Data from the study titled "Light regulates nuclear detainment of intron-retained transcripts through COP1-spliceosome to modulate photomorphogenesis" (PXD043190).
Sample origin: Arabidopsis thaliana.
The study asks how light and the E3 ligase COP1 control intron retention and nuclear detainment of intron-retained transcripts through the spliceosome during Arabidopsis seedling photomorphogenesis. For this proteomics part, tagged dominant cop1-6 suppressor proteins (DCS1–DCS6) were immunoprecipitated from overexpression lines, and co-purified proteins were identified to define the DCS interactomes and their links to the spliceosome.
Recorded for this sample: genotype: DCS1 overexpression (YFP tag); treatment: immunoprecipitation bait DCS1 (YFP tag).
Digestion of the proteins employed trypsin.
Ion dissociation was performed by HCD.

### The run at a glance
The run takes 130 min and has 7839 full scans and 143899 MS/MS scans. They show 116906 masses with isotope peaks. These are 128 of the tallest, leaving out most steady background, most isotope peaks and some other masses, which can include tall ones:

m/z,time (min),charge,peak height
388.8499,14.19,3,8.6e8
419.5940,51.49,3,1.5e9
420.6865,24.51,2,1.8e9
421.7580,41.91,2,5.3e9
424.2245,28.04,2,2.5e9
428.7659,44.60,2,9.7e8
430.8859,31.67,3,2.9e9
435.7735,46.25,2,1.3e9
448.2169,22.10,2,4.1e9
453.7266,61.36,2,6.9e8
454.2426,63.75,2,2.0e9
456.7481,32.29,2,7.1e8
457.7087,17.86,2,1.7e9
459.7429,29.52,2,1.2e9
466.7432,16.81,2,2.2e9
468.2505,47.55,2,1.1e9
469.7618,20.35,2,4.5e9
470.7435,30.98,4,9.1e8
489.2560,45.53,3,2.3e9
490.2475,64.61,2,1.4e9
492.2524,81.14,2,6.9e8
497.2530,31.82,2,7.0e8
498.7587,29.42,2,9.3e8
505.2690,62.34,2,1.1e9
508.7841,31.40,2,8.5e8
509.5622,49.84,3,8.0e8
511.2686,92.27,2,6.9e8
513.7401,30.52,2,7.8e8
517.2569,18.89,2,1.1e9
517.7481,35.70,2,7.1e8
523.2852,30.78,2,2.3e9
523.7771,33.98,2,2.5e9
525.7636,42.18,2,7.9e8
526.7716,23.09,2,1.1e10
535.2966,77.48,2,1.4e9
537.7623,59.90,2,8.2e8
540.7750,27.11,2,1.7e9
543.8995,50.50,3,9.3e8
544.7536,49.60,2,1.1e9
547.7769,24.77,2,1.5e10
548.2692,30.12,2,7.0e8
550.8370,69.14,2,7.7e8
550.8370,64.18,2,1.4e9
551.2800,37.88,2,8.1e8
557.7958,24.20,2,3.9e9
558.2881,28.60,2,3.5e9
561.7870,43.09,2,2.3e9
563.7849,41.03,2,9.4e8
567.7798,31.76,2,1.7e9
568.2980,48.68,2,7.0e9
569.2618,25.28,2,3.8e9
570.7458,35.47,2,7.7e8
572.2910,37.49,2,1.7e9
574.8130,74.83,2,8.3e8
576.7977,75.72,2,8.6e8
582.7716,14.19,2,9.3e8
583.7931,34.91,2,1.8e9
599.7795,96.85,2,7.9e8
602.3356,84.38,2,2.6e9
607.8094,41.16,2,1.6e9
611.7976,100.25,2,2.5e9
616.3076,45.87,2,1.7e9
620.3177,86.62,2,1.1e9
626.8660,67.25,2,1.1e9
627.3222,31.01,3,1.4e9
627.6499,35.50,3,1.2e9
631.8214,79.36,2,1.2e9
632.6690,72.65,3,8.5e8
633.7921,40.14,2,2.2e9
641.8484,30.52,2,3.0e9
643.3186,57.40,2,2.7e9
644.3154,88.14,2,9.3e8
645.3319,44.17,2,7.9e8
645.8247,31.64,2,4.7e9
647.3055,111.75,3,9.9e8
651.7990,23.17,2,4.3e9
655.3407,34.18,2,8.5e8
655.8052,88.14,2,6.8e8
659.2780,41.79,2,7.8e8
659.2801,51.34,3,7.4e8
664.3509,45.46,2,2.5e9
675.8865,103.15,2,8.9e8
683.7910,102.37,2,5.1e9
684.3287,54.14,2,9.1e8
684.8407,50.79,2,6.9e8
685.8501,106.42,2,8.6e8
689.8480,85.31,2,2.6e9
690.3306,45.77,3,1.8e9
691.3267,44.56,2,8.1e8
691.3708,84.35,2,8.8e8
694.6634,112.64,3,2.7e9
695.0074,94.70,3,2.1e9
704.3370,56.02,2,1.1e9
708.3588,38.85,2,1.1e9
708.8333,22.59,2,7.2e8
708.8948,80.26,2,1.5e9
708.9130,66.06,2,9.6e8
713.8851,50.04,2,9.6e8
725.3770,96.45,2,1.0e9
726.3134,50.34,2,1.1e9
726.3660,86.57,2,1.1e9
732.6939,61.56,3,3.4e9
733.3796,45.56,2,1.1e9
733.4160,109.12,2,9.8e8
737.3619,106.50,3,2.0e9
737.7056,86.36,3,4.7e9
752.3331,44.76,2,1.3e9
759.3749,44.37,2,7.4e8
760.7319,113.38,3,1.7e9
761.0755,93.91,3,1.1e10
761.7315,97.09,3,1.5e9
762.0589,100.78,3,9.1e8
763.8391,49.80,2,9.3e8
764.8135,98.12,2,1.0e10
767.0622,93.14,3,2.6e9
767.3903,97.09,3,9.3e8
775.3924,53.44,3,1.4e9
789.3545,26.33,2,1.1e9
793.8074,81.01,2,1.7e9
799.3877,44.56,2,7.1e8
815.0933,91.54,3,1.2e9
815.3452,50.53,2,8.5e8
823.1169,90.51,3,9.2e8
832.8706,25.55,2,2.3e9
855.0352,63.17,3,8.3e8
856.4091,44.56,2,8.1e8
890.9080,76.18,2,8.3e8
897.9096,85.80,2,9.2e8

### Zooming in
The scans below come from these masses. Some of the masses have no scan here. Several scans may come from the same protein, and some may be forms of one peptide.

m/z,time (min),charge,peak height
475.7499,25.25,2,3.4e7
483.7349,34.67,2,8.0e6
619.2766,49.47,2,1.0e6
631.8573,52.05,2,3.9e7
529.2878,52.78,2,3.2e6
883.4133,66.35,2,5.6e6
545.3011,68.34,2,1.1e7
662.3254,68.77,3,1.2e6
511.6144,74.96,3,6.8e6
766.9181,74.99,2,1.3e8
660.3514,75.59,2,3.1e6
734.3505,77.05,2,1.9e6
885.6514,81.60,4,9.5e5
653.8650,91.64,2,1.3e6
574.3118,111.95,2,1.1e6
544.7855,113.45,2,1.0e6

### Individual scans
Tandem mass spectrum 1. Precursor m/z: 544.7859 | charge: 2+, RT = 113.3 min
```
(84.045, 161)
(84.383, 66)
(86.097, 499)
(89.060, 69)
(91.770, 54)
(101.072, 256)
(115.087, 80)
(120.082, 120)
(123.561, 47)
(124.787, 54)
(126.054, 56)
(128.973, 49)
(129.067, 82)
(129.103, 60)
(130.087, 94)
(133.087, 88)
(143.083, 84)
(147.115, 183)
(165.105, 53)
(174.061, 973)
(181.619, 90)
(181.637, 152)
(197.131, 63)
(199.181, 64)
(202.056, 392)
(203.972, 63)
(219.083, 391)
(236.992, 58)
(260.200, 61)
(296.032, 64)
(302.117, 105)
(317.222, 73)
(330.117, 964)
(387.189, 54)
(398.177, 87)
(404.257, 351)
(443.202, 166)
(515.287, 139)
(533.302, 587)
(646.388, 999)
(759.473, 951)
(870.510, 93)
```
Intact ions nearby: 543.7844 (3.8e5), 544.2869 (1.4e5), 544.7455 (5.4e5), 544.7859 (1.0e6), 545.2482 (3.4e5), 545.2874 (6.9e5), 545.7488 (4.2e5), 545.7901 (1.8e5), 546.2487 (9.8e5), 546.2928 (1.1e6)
Ions assigned: y1 +K 147.12, y2 +L 260.20, y3 +G 317.22, y4 +S 404.26, y5 +E 533.30, y6 +L 646.39, y7 +L 759.47, y8 +Q[Ammonia-loss] 870.51, b2 +AM[Oxidation] 219.08, b3 +Q[Ammonia-loss] 330.12, b4 +L 443.20, y1-H2O 129.10, y1-NH3 130.09, y5-H2O 515.29, imm(E-H2O) 84.05, imm(L/I) 86.10
Call: AM[Oxidation]Q[Ammonia-loss]LLESGLK (more likely than not)
From: Large ribosomal subunit protein uL5z (RPL11A, P42795) (or a close relative), if the peptide is right

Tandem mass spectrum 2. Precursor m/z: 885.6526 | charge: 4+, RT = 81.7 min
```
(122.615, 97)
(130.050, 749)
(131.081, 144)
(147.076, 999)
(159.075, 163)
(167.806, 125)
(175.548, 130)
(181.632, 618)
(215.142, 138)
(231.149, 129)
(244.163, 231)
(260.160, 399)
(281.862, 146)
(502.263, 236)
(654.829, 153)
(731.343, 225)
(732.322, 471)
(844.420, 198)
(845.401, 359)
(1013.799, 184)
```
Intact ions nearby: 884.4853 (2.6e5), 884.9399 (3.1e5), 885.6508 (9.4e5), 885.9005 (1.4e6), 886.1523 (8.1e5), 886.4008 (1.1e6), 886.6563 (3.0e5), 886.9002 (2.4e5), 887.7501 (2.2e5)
Ions assigned: none
Call: unknown

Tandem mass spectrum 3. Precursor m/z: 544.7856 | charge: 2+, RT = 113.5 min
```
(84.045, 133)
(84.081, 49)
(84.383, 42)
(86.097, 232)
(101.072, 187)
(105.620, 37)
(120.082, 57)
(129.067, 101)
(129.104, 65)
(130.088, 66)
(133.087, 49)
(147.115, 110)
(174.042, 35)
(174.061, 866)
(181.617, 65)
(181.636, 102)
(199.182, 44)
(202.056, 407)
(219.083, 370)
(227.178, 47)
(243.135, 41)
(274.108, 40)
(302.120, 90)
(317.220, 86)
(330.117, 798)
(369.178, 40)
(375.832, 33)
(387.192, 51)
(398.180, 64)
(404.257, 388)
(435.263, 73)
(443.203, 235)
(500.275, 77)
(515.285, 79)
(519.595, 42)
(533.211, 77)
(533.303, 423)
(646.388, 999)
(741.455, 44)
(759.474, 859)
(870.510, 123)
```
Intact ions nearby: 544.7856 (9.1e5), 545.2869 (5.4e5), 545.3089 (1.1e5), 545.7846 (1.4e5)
Ions assigned: y1 +K 147.12, y3 +GL 317.22, y4 +S 404.26, y5 +E 533.30, y6 +L 646.39, y7 +L 759.47, y8 +Q[Ammonia-loss] 870.51, b2 +AM[Oxidation] 219.08, b3 +Q[Ammonia-loss] 330.12, b4 +L 443.20, y1-H2O 129.10, y1-NH3 130.09, y5-H2O 515.29, y7-H2O 741.46, y9-H2O^2+ 500.28, a3 302.12, internal LL-CO 199.18, internal LL 227.18, internal ESG 274.11, internal LESG 387.19, imm(E-H2O) 84.05, imm(K-NH3) 84.08, imm(L/I) 86.10
Call: AM[Oxidation]Q[Ammonia-loss]LLESGLK (more likely than not)
From: Large ribosomal subunit protein uL5z (RPL11A, P42795) (or a close relative), if the peptide is right

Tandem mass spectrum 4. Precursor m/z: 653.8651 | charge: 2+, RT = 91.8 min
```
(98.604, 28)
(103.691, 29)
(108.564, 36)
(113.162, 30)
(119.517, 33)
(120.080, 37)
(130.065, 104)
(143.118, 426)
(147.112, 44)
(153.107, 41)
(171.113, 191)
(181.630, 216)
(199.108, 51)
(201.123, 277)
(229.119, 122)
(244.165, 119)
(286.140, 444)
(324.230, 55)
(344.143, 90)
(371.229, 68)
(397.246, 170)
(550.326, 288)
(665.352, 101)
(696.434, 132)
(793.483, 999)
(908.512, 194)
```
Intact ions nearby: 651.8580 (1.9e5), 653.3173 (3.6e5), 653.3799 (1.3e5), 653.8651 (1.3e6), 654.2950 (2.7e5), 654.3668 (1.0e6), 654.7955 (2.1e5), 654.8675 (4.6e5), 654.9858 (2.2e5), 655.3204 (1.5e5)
Ions assigned: y1 +K 147.11, y2 +P 244.17, y6 696.43, y7 +P 793.48, y7^2+ 397.25, y8 +D 908.51, b2 +GI 171.11, b3 +D 286.14, a2 143.12, internal ID-CO 201.12, internal ID 229.12, internal PIL 324.23, internal DID 344.14, internal PPILE 550.33
Call: GIDIDPPILEPK (almost certain)
From: Large ribosomal subunit protein uL11c (RPL11, Q9MAP3)

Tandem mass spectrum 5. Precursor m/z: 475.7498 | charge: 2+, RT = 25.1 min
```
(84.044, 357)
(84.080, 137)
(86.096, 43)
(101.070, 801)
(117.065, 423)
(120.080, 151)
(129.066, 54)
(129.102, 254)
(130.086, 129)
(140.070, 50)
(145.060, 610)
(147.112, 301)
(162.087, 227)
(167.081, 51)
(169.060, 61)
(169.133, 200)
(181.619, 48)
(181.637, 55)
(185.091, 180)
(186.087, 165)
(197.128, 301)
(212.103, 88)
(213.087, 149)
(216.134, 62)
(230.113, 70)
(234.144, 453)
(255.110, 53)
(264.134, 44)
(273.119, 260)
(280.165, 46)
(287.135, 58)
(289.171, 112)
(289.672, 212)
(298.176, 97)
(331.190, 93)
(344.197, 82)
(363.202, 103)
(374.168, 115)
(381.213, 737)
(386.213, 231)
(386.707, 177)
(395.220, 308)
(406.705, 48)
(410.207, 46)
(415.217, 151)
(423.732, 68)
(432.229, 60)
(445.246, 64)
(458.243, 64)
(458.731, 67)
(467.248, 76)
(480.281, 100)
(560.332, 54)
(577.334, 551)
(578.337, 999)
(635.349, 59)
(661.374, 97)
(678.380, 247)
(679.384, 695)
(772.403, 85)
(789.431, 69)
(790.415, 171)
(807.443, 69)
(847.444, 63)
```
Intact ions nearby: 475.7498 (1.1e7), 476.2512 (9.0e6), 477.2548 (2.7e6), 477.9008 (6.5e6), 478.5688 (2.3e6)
Ions assigned: y1 +K 147.11, y2 +S 234.14, y3 +F 381.21, y4 +V 480.28, y5 +P 577.33, y5^2+ 289.17, y6 +T 678.38, y8^2+ +GQ 432.23, b2 +SG 145.06, b3 +Q 273.12, b4 +T 374.17, y1-H2O 129.10, y1-NH3 130.09, y2-H2O 216.13, y3-H2O 363.20, y5-H2O^2+ 280.17, b3-H2O 255.11, a2 117.07, internal GQT 287.14, internal TPV 298.18, internal PVF 344.20, internal TPVF 445.25, imm(Q-NH3) 84.04, imm(K-NH3) 84.08, imm(Q) 101.07, imm(F) 120.08
Call: SGQTPVFSK (almost certain)
From: Large ribosomal subunit protein uL5z (RPL11A, P42795) (or a close relative)

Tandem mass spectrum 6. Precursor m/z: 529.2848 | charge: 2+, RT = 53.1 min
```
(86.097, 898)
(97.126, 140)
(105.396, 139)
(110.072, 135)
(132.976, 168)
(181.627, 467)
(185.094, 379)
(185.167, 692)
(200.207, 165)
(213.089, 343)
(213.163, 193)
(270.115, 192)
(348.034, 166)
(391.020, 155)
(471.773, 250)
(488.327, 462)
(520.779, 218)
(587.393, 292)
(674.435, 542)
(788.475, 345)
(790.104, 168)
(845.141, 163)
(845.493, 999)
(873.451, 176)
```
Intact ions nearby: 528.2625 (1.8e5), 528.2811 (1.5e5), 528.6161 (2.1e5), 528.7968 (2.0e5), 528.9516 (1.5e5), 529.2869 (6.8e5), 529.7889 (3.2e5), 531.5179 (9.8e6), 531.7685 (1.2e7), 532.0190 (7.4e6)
Ions assigned: y4 488.33, y5 +V 587.39, y6 +S 674.44, y7 +N 788.48, y8 +G 845.49, y9^2+ +P 471.77, b2 +DP 213.09, b3 +G 270.12, a2 185.09, prec-NH3^2+ 520.78, imm(L/I) 86.10
Call: DPGNSVSLLR (almost certain)
From: Homeobox-leucine zipper protein MERISTEM L1 (ATML1, Q8RWU4)

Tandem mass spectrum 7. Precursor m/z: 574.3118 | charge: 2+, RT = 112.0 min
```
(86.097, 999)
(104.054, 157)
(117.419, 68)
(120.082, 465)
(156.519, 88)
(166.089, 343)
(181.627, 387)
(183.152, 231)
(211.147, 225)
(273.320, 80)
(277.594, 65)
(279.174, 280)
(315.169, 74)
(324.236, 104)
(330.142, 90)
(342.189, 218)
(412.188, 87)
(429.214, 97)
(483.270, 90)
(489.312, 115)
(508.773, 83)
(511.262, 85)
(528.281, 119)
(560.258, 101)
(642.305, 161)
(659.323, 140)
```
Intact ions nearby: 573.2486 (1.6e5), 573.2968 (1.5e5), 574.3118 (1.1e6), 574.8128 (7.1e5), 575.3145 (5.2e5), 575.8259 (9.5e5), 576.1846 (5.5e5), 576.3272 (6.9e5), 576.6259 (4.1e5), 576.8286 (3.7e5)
Ions assigned: y1 +F 166.09, y2 +I 279.17, y4 +PI 489.31, b5 429.21, b6 +V 528.28, b7 +M 659.32, b5-NH3 412.19, b6-NH3 511.26, b7-NH3 642.31, internal PI-CO 183.15, internal PI 211.15, internal SAGV 315.17, internal NSAG 330.14, internal MPI 342.19, imm(L/I) 86.10, imm(M) 104.05, imm(F) 120.08
Call: VNSAGVMPIIF (almost certain)
From: Preprotein translocase subunit SCY1, chloroplastic (SCY1, Q38885)

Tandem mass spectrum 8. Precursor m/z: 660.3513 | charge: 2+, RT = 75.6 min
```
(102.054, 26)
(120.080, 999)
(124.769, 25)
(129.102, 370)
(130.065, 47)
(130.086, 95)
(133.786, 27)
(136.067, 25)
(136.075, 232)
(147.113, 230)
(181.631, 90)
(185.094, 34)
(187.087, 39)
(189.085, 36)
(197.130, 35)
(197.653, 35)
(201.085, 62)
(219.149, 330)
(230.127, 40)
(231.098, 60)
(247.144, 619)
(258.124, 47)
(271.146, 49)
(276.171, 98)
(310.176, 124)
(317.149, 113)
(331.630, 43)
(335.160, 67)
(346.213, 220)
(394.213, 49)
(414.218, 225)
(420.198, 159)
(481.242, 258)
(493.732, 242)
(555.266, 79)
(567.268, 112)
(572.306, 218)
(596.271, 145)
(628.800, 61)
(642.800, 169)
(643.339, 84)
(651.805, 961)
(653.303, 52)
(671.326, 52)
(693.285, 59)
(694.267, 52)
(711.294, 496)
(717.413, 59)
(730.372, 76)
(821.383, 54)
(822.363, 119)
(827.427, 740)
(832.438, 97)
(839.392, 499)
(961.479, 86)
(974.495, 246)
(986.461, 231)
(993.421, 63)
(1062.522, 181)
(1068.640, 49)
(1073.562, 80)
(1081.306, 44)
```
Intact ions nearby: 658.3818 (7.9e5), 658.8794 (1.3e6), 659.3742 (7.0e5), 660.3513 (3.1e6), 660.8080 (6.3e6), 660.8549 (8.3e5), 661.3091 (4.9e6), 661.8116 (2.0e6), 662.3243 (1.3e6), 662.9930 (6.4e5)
Ions assigned: y1 +K 147.11, y5 572.31, y6 +A 643.34, y7 +S 730.37, y8 +P 827.43, y8^2+ 414.22, y9 +F 974.50, y10 +V 1073.56, b2 +VF 247.14, b3 +V 346.21, y1-H2O 129.10, y1-NH3 130.09, a2 219.15, internal PS 185.09, internal AE 201.09, internal FVF 394.21, internal PSAPQ 481.24, imm(E) 102.05, imm(F) 120.08
Call: VFVFPSAPQAEK (almost certain)
From: hypothetical protein (AT9943_LOCUS23186, A0A7G2FN03)

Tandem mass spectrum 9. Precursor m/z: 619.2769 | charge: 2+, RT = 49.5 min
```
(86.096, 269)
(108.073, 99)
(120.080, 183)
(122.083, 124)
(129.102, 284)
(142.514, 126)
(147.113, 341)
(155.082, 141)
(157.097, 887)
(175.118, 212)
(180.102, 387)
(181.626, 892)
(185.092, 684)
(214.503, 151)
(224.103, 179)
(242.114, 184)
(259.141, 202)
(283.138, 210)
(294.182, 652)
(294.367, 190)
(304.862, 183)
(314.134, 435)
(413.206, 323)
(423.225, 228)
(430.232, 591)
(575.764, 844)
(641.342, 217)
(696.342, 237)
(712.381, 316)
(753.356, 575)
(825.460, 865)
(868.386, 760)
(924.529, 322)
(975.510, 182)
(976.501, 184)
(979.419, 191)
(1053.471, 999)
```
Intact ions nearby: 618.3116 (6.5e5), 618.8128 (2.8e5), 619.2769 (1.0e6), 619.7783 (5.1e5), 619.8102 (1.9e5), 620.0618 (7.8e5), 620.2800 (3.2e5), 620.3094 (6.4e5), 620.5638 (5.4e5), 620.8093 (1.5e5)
Ions assigned: y1 +K 147.11, y2 +F 294.18, y3 +E 423.23, y5 +SW 696.34, y6 +G 753.36, y7 +D 868.39, y9 +GQ 1053.47, y10^2+ +P 575.76, b2 +SP 185.09, b3 +G 242.11, y1-H2O 129.10, y8-NH3 979.42, b3-H2O 224.10, a2 157.10, internal PG 155.08, internal PGQ 283.14, imm(F) 120.08
Call: SPGQDGSWEFK (almost certain)
From: GST C-terminal domain-containing protein (Q8LG40)

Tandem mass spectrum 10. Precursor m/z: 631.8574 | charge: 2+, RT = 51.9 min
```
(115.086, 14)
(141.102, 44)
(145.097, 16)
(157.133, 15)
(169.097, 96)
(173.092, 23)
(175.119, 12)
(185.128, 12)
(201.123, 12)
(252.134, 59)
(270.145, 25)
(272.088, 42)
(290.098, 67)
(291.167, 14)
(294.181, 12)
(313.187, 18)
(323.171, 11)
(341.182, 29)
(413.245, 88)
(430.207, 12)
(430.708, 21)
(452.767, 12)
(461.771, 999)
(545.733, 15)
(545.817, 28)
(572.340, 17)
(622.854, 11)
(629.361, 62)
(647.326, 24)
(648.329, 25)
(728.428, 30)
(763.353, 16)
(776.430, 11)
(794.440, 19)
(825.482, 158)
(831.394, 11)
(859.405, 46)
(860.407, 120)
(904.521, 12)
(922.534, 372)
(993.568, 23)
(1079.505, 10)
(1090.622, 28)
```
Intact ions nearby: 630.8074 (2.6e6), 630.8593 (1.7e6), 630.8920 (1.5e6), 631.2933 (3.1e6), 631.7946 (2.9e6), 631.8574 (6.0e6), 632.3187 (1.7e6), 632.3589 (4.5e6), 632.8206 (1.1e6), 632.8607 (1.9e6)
Ions assigned: y3 +GSK 291.17, y6 +PAL 572.34, y7 +G 629.36, y8 +V 728.43, y9 +P 825.48, y9^2+ 413.25, y10 +P 922.53, y10^2+ 461.77, y11 +A 993.57, y12 +P 1090.62, y12^2+ 545.82, b2 +AT 173.09, b3 +P 270.15, b4 +A 341.18, y10-H2O 904.52, y10-H2O^2+ 452.77, b3-H2O 252.13, b4-H2O 323.17, a2 145.10, a4 313.19, prec-H2O^2+ 622.85, internal PA-CO 141.10, internal AL-CO 157.13, internal PA 169.10, internal AL 185.13, internal PPV 294.18
Call: ATPAPPVGPALGSK (almost certain)
From: Large ribosomal subunit protein uL11c (RPL11, Q9MAP3)

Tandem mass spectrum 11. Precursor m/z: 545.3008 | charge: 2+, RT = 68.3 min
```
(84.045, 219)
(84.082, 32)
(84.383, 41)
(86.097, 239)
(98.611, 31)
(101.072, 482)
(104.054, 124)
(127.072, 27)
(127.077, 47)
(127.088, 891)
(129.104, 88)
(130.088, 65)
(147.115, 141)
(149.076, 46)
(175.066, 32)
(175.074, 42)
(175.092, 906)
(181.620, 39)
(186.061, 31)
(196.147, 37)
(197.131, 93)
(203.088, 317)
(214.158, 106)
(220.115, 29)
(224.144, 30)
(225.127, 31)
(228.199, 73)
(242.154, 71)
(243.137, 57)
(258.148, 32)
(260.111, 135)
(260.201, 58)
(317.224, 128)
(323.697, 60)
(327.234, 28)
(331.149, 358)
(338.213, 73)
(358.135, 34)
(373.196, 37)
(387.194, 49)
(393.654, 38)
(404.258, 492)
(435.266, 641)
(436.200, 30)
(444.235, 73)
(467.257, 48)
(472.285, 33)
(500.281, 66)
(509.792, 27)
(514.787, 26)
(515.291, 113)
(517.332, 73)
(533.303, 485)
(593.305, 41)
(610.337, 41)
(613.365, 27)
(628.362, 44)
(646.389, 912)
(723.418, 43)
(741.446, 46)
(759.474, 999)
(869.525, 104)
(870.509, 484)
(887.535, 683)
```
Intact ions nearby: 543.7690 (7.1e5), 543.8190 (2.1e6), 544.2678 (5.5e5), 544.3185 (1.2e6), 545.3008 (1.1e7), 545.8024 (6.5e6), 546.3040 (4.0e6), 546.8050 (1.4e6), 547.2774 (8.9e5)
Ions assigned: y1 +K 147.12, y2 +L 260.20, y3 +G 317.22, y4 +S 404.26, y5 +E 533.30, y6 +L 646.39, y6^2+ 323.70, y7 +L 759.47, y8 +Q 887.54, y9^2+ +M 509.79, b2 +AM 203.09, b3 +Q 331.15, b4 +L 444.24, y1-H2O 129.10, y1-NH3 130.09, y5-H2O 515.29, y5-H2O^2+ 258.15, y8-H2O 869.53, y8-NH3 870.51, y8-H2O^2+ 435.27, a2 175.09, internal QL-CO 214.16, internal LE-H2O 225.13, internal QL 242.15, internal LE 243.14, internal MQ 260.11, internal MQL 373.20, internal LESG 387.19, imm(E-H2O) 84.05, imm(K-NH3) 84.08, imm(L/I) 86.10, imm(Q) 101.07, imm(M) 104.05
Call: AMQLLESGLK (almost certain)
From: Large ribosomal subunit protein uL5z (RPL11A, P42795) (or a close relative)

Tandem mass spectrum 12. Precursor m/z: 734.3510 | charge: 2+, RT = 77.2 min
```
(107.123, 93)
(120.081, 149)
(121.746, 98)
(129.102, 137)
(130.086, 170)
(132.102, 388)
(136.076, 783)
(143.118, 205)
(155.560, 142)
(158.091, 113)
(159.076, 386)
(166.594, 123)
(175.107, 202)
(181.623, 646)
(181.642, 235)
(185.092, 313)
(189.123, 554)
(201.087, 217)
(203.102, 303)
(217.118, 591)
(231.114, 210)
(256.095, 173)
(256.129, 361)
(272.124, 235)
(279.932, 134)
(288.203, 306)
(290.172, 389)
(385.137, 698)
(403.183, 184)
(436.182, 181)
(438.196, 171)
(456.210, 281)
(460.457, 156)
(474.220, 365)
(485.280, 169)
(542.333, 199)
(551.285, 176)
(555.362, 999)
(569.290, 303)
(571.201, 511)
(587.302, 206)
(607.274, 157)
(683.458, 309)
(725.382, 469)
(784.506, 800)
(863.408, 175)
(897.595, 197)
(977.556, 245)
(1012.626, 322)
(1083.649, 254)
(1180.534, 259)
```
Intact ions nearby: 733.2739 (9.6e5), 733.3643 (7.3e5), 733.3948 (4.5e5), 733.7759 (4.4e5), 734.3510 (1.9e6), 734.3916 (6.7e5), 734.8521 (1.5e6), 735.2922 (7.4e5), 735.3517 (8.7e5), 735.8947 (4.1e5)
Ions assigned: y1 +L 132.10, y2 +G 189.12, y3 +T 290.17, b2 +TT 203.10, b4 +AE 403.18, b5 +A 474.22, b6 +L 587.30, y6-NH3 607.27, b2-H2O 185.09, b3-H2O 256.13, b5-H2O 456.21, b6-H2O 569.29, a2 175.11, internal AEA 272.12, internal GNYT 436.18, imm(Y) 136.08
Call: TTAEALQEGNYTGL (almost certain)
From: Preprotein translocase subunit SCY1, chloroplastic (SCY1, Q38885)

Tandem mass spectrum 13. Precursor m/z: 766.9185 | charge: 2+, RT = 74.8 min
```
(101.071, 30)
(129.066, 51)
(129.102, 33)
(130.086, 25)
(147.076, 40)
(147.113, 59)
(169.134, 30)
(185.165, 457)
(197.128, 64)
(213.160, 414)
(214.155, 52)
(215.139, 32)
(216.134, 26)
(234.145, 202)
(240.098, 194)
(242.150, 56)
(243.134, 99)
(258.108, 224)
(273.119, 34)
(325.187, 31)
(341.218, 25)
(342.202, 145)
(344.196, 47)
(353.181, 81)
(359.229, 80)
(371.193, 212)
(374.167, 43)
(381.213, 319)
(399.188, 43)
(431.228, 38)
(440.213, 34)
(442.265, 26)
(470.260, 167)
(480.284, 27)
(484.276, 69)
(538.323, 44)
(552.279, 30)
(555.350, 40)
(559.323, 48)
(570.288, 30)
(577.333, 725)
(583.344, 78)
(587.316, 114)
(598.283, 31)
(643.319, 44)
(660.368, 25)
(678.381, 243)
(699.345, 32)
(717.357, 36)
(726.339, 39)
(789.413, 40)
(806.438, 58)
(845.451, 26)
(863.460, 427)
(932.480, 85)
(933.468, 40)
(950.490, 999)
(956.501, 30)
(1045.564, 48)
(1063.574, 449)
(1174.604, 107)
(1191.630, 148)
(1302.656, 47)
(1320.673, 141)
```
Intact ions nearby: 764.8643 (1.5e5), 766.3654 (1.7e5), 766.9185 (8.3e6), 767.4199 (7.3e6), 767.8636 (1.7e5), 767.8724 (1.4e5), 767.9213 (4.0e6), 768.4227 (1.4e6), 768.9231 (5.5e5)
Compared with scan 5, this peptide measures about 582.34 Da heavier. Recurring here: scan 5's y1, y2, y3, y4, y5 and y6. Moved by the same mass: scan 5's b4 to 956.50 (b9 here).
Ions assigned: y1 +K 147.11, y2 +S 234.15, y3 +F 381.21, y4 +V 480.28, y5 +P 577.33, y6 +T 678.38, y7 +Q 806.44, y8 +G 863.46, y9 +S 950.49, y10 +L 1063.57, y11 +Q 1191.63, y12 +E 1320.67, b2 +VL 213.16, b3 +E 342.20, b4 +Q 470.26, b5 +L 583.34, b9 956.50, y1-H2O 129.10, y1-NH3 130.09, y2-H2O 216.13, y5-H2O 559.32, y6-H2O 660.37, y7-NH3 789.41, y8-H2O 845.45, y9-H2O 932.48, y9-NH3 933.47, y10-H2O 1045.56, y11-NH3 1174.60, y11-H2O^2+ 587.32, y12-H2O 1302.66, a2 185.17, a4 442.27, a5 555.35, internal PV-CO 169.13, internal PV 197.13, internal QL-CO 214.16, internal LE-CO 215.14, internal EQ-H2O 240.10, internal QL 242.15, internal LE 243.13, internal EQ 258.11, internal SGQ 273.12, internal PVF 344.20, internal LEQ-H2O 353.18, internal LEQ 371.19, internal SGQT 374.17, internal PVFS 431.23, internal LEQL 484.28, imm(Q) 101.07
Call: VLEQLSGQTPVFSK (almost certain)
From: Large ribosomal subunit protein uL5z (RPL11A, P42795) (or a close relative)

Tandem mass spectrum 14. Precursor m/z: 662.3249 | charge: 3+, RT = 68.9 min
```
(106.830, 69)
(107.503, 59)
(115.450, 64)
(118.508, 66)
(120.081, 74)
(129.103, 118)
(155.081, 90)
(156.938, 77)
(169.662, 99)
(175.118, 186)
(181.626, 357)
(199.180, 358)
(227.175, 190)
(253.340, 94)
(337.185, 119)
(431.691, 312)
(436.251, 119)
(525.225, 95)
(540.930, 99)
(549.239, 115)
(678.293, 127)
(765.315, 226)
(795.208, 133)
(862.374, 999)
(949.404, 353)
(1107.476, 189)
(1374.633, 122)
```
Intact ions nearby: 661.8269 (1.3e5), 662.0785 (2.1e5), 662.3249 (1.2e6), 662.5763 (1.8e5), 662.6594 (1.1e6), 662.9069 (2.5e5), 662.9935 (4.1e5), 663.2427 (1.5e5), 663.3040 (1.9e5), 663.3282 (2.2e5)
Ions assigned: y1 +R 175.12, y4 +ENM 549.24, y5 +E 678.29, y6 +S 765.32, y7 +P 862.37, y7^2+ 431.69, y8 +S 949.40, y10 +SA 1107.48, y13 +PGI 1374.63, b2 +LL 227.18, a2 199.18, internal PG 155.08
Call: LLSEPAPGISASPSEENMR (almost certain)
From: Ubiquitin-conjugating enzyme E2 36 (UBC36, Q9FZ48)

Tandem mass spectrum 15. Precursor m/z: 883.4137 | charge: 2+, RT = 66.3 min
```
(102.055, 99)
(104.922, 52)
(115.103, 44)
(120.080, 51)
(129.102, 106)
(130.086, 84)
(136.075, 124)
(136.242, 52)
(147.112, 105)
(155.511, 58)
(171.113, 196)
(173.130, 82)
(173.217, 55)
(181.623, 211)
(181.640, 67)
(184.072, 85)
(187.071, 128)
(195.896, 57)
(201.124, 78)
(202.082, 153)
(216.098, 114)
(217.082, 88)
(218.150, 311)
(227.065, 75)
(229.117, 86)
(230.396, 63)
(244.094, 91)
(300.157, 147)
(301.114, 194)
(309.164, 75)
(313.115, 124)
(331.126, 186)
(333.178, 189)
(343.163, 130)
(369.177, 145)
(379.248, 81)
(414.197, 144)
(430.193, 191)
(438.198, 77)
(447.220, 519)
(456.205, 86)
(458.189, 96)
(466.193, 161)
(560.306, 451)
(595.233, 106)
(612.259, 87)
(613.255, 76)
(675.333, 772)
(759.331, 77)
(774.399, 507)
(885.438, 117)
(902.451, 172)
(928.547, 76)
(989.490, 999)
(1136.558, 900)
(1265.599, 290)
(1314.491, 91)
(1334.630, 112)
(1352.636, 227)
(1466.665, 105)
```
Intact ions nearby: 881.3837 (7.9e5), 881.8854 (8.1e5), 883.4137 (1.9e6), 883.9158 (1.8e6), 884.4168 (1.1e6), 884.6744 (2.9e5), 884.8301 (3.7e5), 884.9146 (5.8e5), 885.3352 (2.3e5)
Ions assigned: y1 +K 147.11, y2 +A 218.15, y3 +D 333.18, y4 +N 447.22, y5 +I 560.31, y6 +D 675.33, y7 +V 774.40, y8 +Q 902.45, y9 +S 989.49, y10 +F 1136.56, y11 +E 1265.60, y12 +S 1352.64, y13 +N 1466.67, b2 +LG 171.11, b3 +E 300.16, b4 +N 414.20, y1-H2O 129.10, y1-NH3 130.09, y2-NH3 201.12, y4-NH3 430.19, y8-NH3 885.44, y12-H2O 1334.63, b6-H2O 612.26, b6-NH3 613.26, b7-H2O 759.33, internal NS-H2O 184.07, internal GE 187.07, internal NS 202.08, internal SQ 216.10, internal SE 217.08, internal DI 229.12, internal EN 244.09, internal GEN 301.11, internal ENS-H2O 313.12, internal ENS 331.13, internal QVD 343.16, internal DIND 458.19, imm(E) 102.06, imm(F) 120.08
Call: LGENSEFSQVDINDAK (almost certain)
From: At1g50450/F11F12_20 (At1g50450, Q94BZ0)

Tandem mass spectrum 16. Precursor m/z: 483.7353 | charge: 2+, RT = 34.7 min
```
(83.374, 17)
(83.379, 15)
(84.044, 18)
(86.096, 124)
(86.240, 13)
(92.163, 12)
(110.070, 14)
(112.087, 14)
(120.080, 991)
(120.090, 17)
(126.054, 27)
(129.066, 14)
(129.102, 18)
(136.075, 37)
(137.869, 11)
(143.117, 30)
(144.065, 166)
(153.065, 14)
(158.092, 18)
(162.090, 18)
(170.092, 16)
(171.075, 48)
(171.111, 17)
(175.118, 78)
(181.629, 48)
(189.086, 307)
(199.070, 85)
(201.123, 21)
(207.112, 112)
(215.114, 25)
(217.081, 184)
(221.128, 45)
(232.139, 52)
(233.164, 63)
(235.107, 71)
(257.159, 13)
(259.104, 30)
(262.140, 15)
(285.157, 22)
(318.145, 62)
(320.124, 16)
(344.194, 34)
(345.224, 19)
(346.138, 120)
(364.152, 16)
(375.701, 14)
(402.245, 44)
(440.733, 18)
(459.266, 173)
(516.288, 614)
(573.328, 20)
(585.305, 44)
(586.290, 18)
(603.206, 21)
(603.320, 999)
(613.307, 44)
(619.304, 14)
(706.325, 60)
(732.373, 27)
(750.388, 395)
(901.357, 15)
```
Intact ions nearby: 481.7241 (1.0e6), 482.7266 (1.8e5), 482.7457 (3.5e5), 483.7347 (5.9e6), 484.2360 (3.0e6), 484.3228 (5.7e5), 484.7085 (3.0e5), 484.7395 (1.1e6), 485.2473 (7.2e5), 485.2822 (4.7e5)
Ions assigned: y1 +R 175.12, y2 +G 232.14, y3 +I 345.22, y4 +G 402.25, y5 +G 459.27, y6 +G 516.29, y7 +S 603.32, y8 +F 750.39, y8^2+ 375.70, b2 +DT 217.08, b3 +F 364.15, y1-NH3 158.09, y2-NH3 215.11, y7-H2O 585.31, y7-NH3 586.29, y8-H2O 732.37, b2-H2O 199.07, b3-H2O 346.14, a2 189.09, internal GI-CO 143.12, internal GI 171.11, internal FS-CO 207.11, internal FS 235.11, internal SGGG 259.10, internal GGGI 285.16, imm(L/I) 86.10, imm(R-NH3) 112.09, imm(F) 120.08
Call: DTFSGGGIGR (almost certain)
From: Preprotein translocase subunit SCY1, chloroplastic (SCY1, Q38885)

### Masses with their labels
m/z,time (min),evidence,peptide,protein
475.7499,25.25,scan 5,SGQTPVFSK,RPL11A (or a close relative)
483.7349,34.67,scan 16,DTFSGGGIGR,SCY1
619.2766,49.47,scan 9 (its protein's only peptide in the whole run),SPGQDGSWEFK,GST C-terminal domain-containing protein (Q8LG40) (rests on one peptide)
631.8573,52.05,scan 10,ATPAPPVGPALGSK,RPL11
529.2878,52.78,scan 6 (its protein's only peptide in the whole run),DPGNSVSLLR,ATML1 (rests on one peptide)
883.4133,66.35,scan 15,LGENSEFSQVDINDAK,At1g50450/F11F12_20 (Q94BZ0)
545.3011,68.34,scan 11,AMQLLESGLK,RPL11A (or a close relative)
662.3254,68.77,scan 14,LLSEPAPGISASPSEENMR,UBC36
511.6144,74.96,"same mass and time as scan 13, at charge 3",VLEQLSGQTPVFSK,RPL11A (or a close relative)
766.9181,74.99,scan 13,VLEQLSGQTPVFSK,RPL11A (or a close relative)
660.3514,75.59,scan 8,VFVFPSAPQAEK,hypothetical protein (A0A7G2FN03)
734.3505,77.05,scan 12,TTAEALQEGNYTGL,SCY1
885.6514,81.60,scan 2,unassigned,-
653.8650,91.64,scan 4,GIDIDPPILEPK,RPL11
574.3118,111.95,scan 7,VNSAGVMPIIF,SCY1
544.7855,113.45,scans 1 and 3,AM[Oxidation]Q[Ammonia-loss]LLESGLK (uncertain),"RPL11A (or a close relative), if the peptide is right"

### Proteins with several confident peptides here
- Scans 4 and 10: 2 peptides of Large ribosomal subunit protein uL11c (RPL11, Q9MAP3). These scans cover residues 87-100 and 205-216 of its 222 residues.
- Scans 5, 11 and 13: 3 peptides of Large ribosomal subunit protein uL5z (RPL11A, P42795). These scans cover residues 38-51 and 78-87 of its 182 residues. Each could also come from a close relative. Scans 1 and 3 may belong here too.
- Scans 7, 12 and 16: 3 peptides of Preprotein translocase subunit SCY1, chloroplastic (SCY1, Q38885). These scans cover residues 182-191, 318-331 and 380-390 of its 551 residues.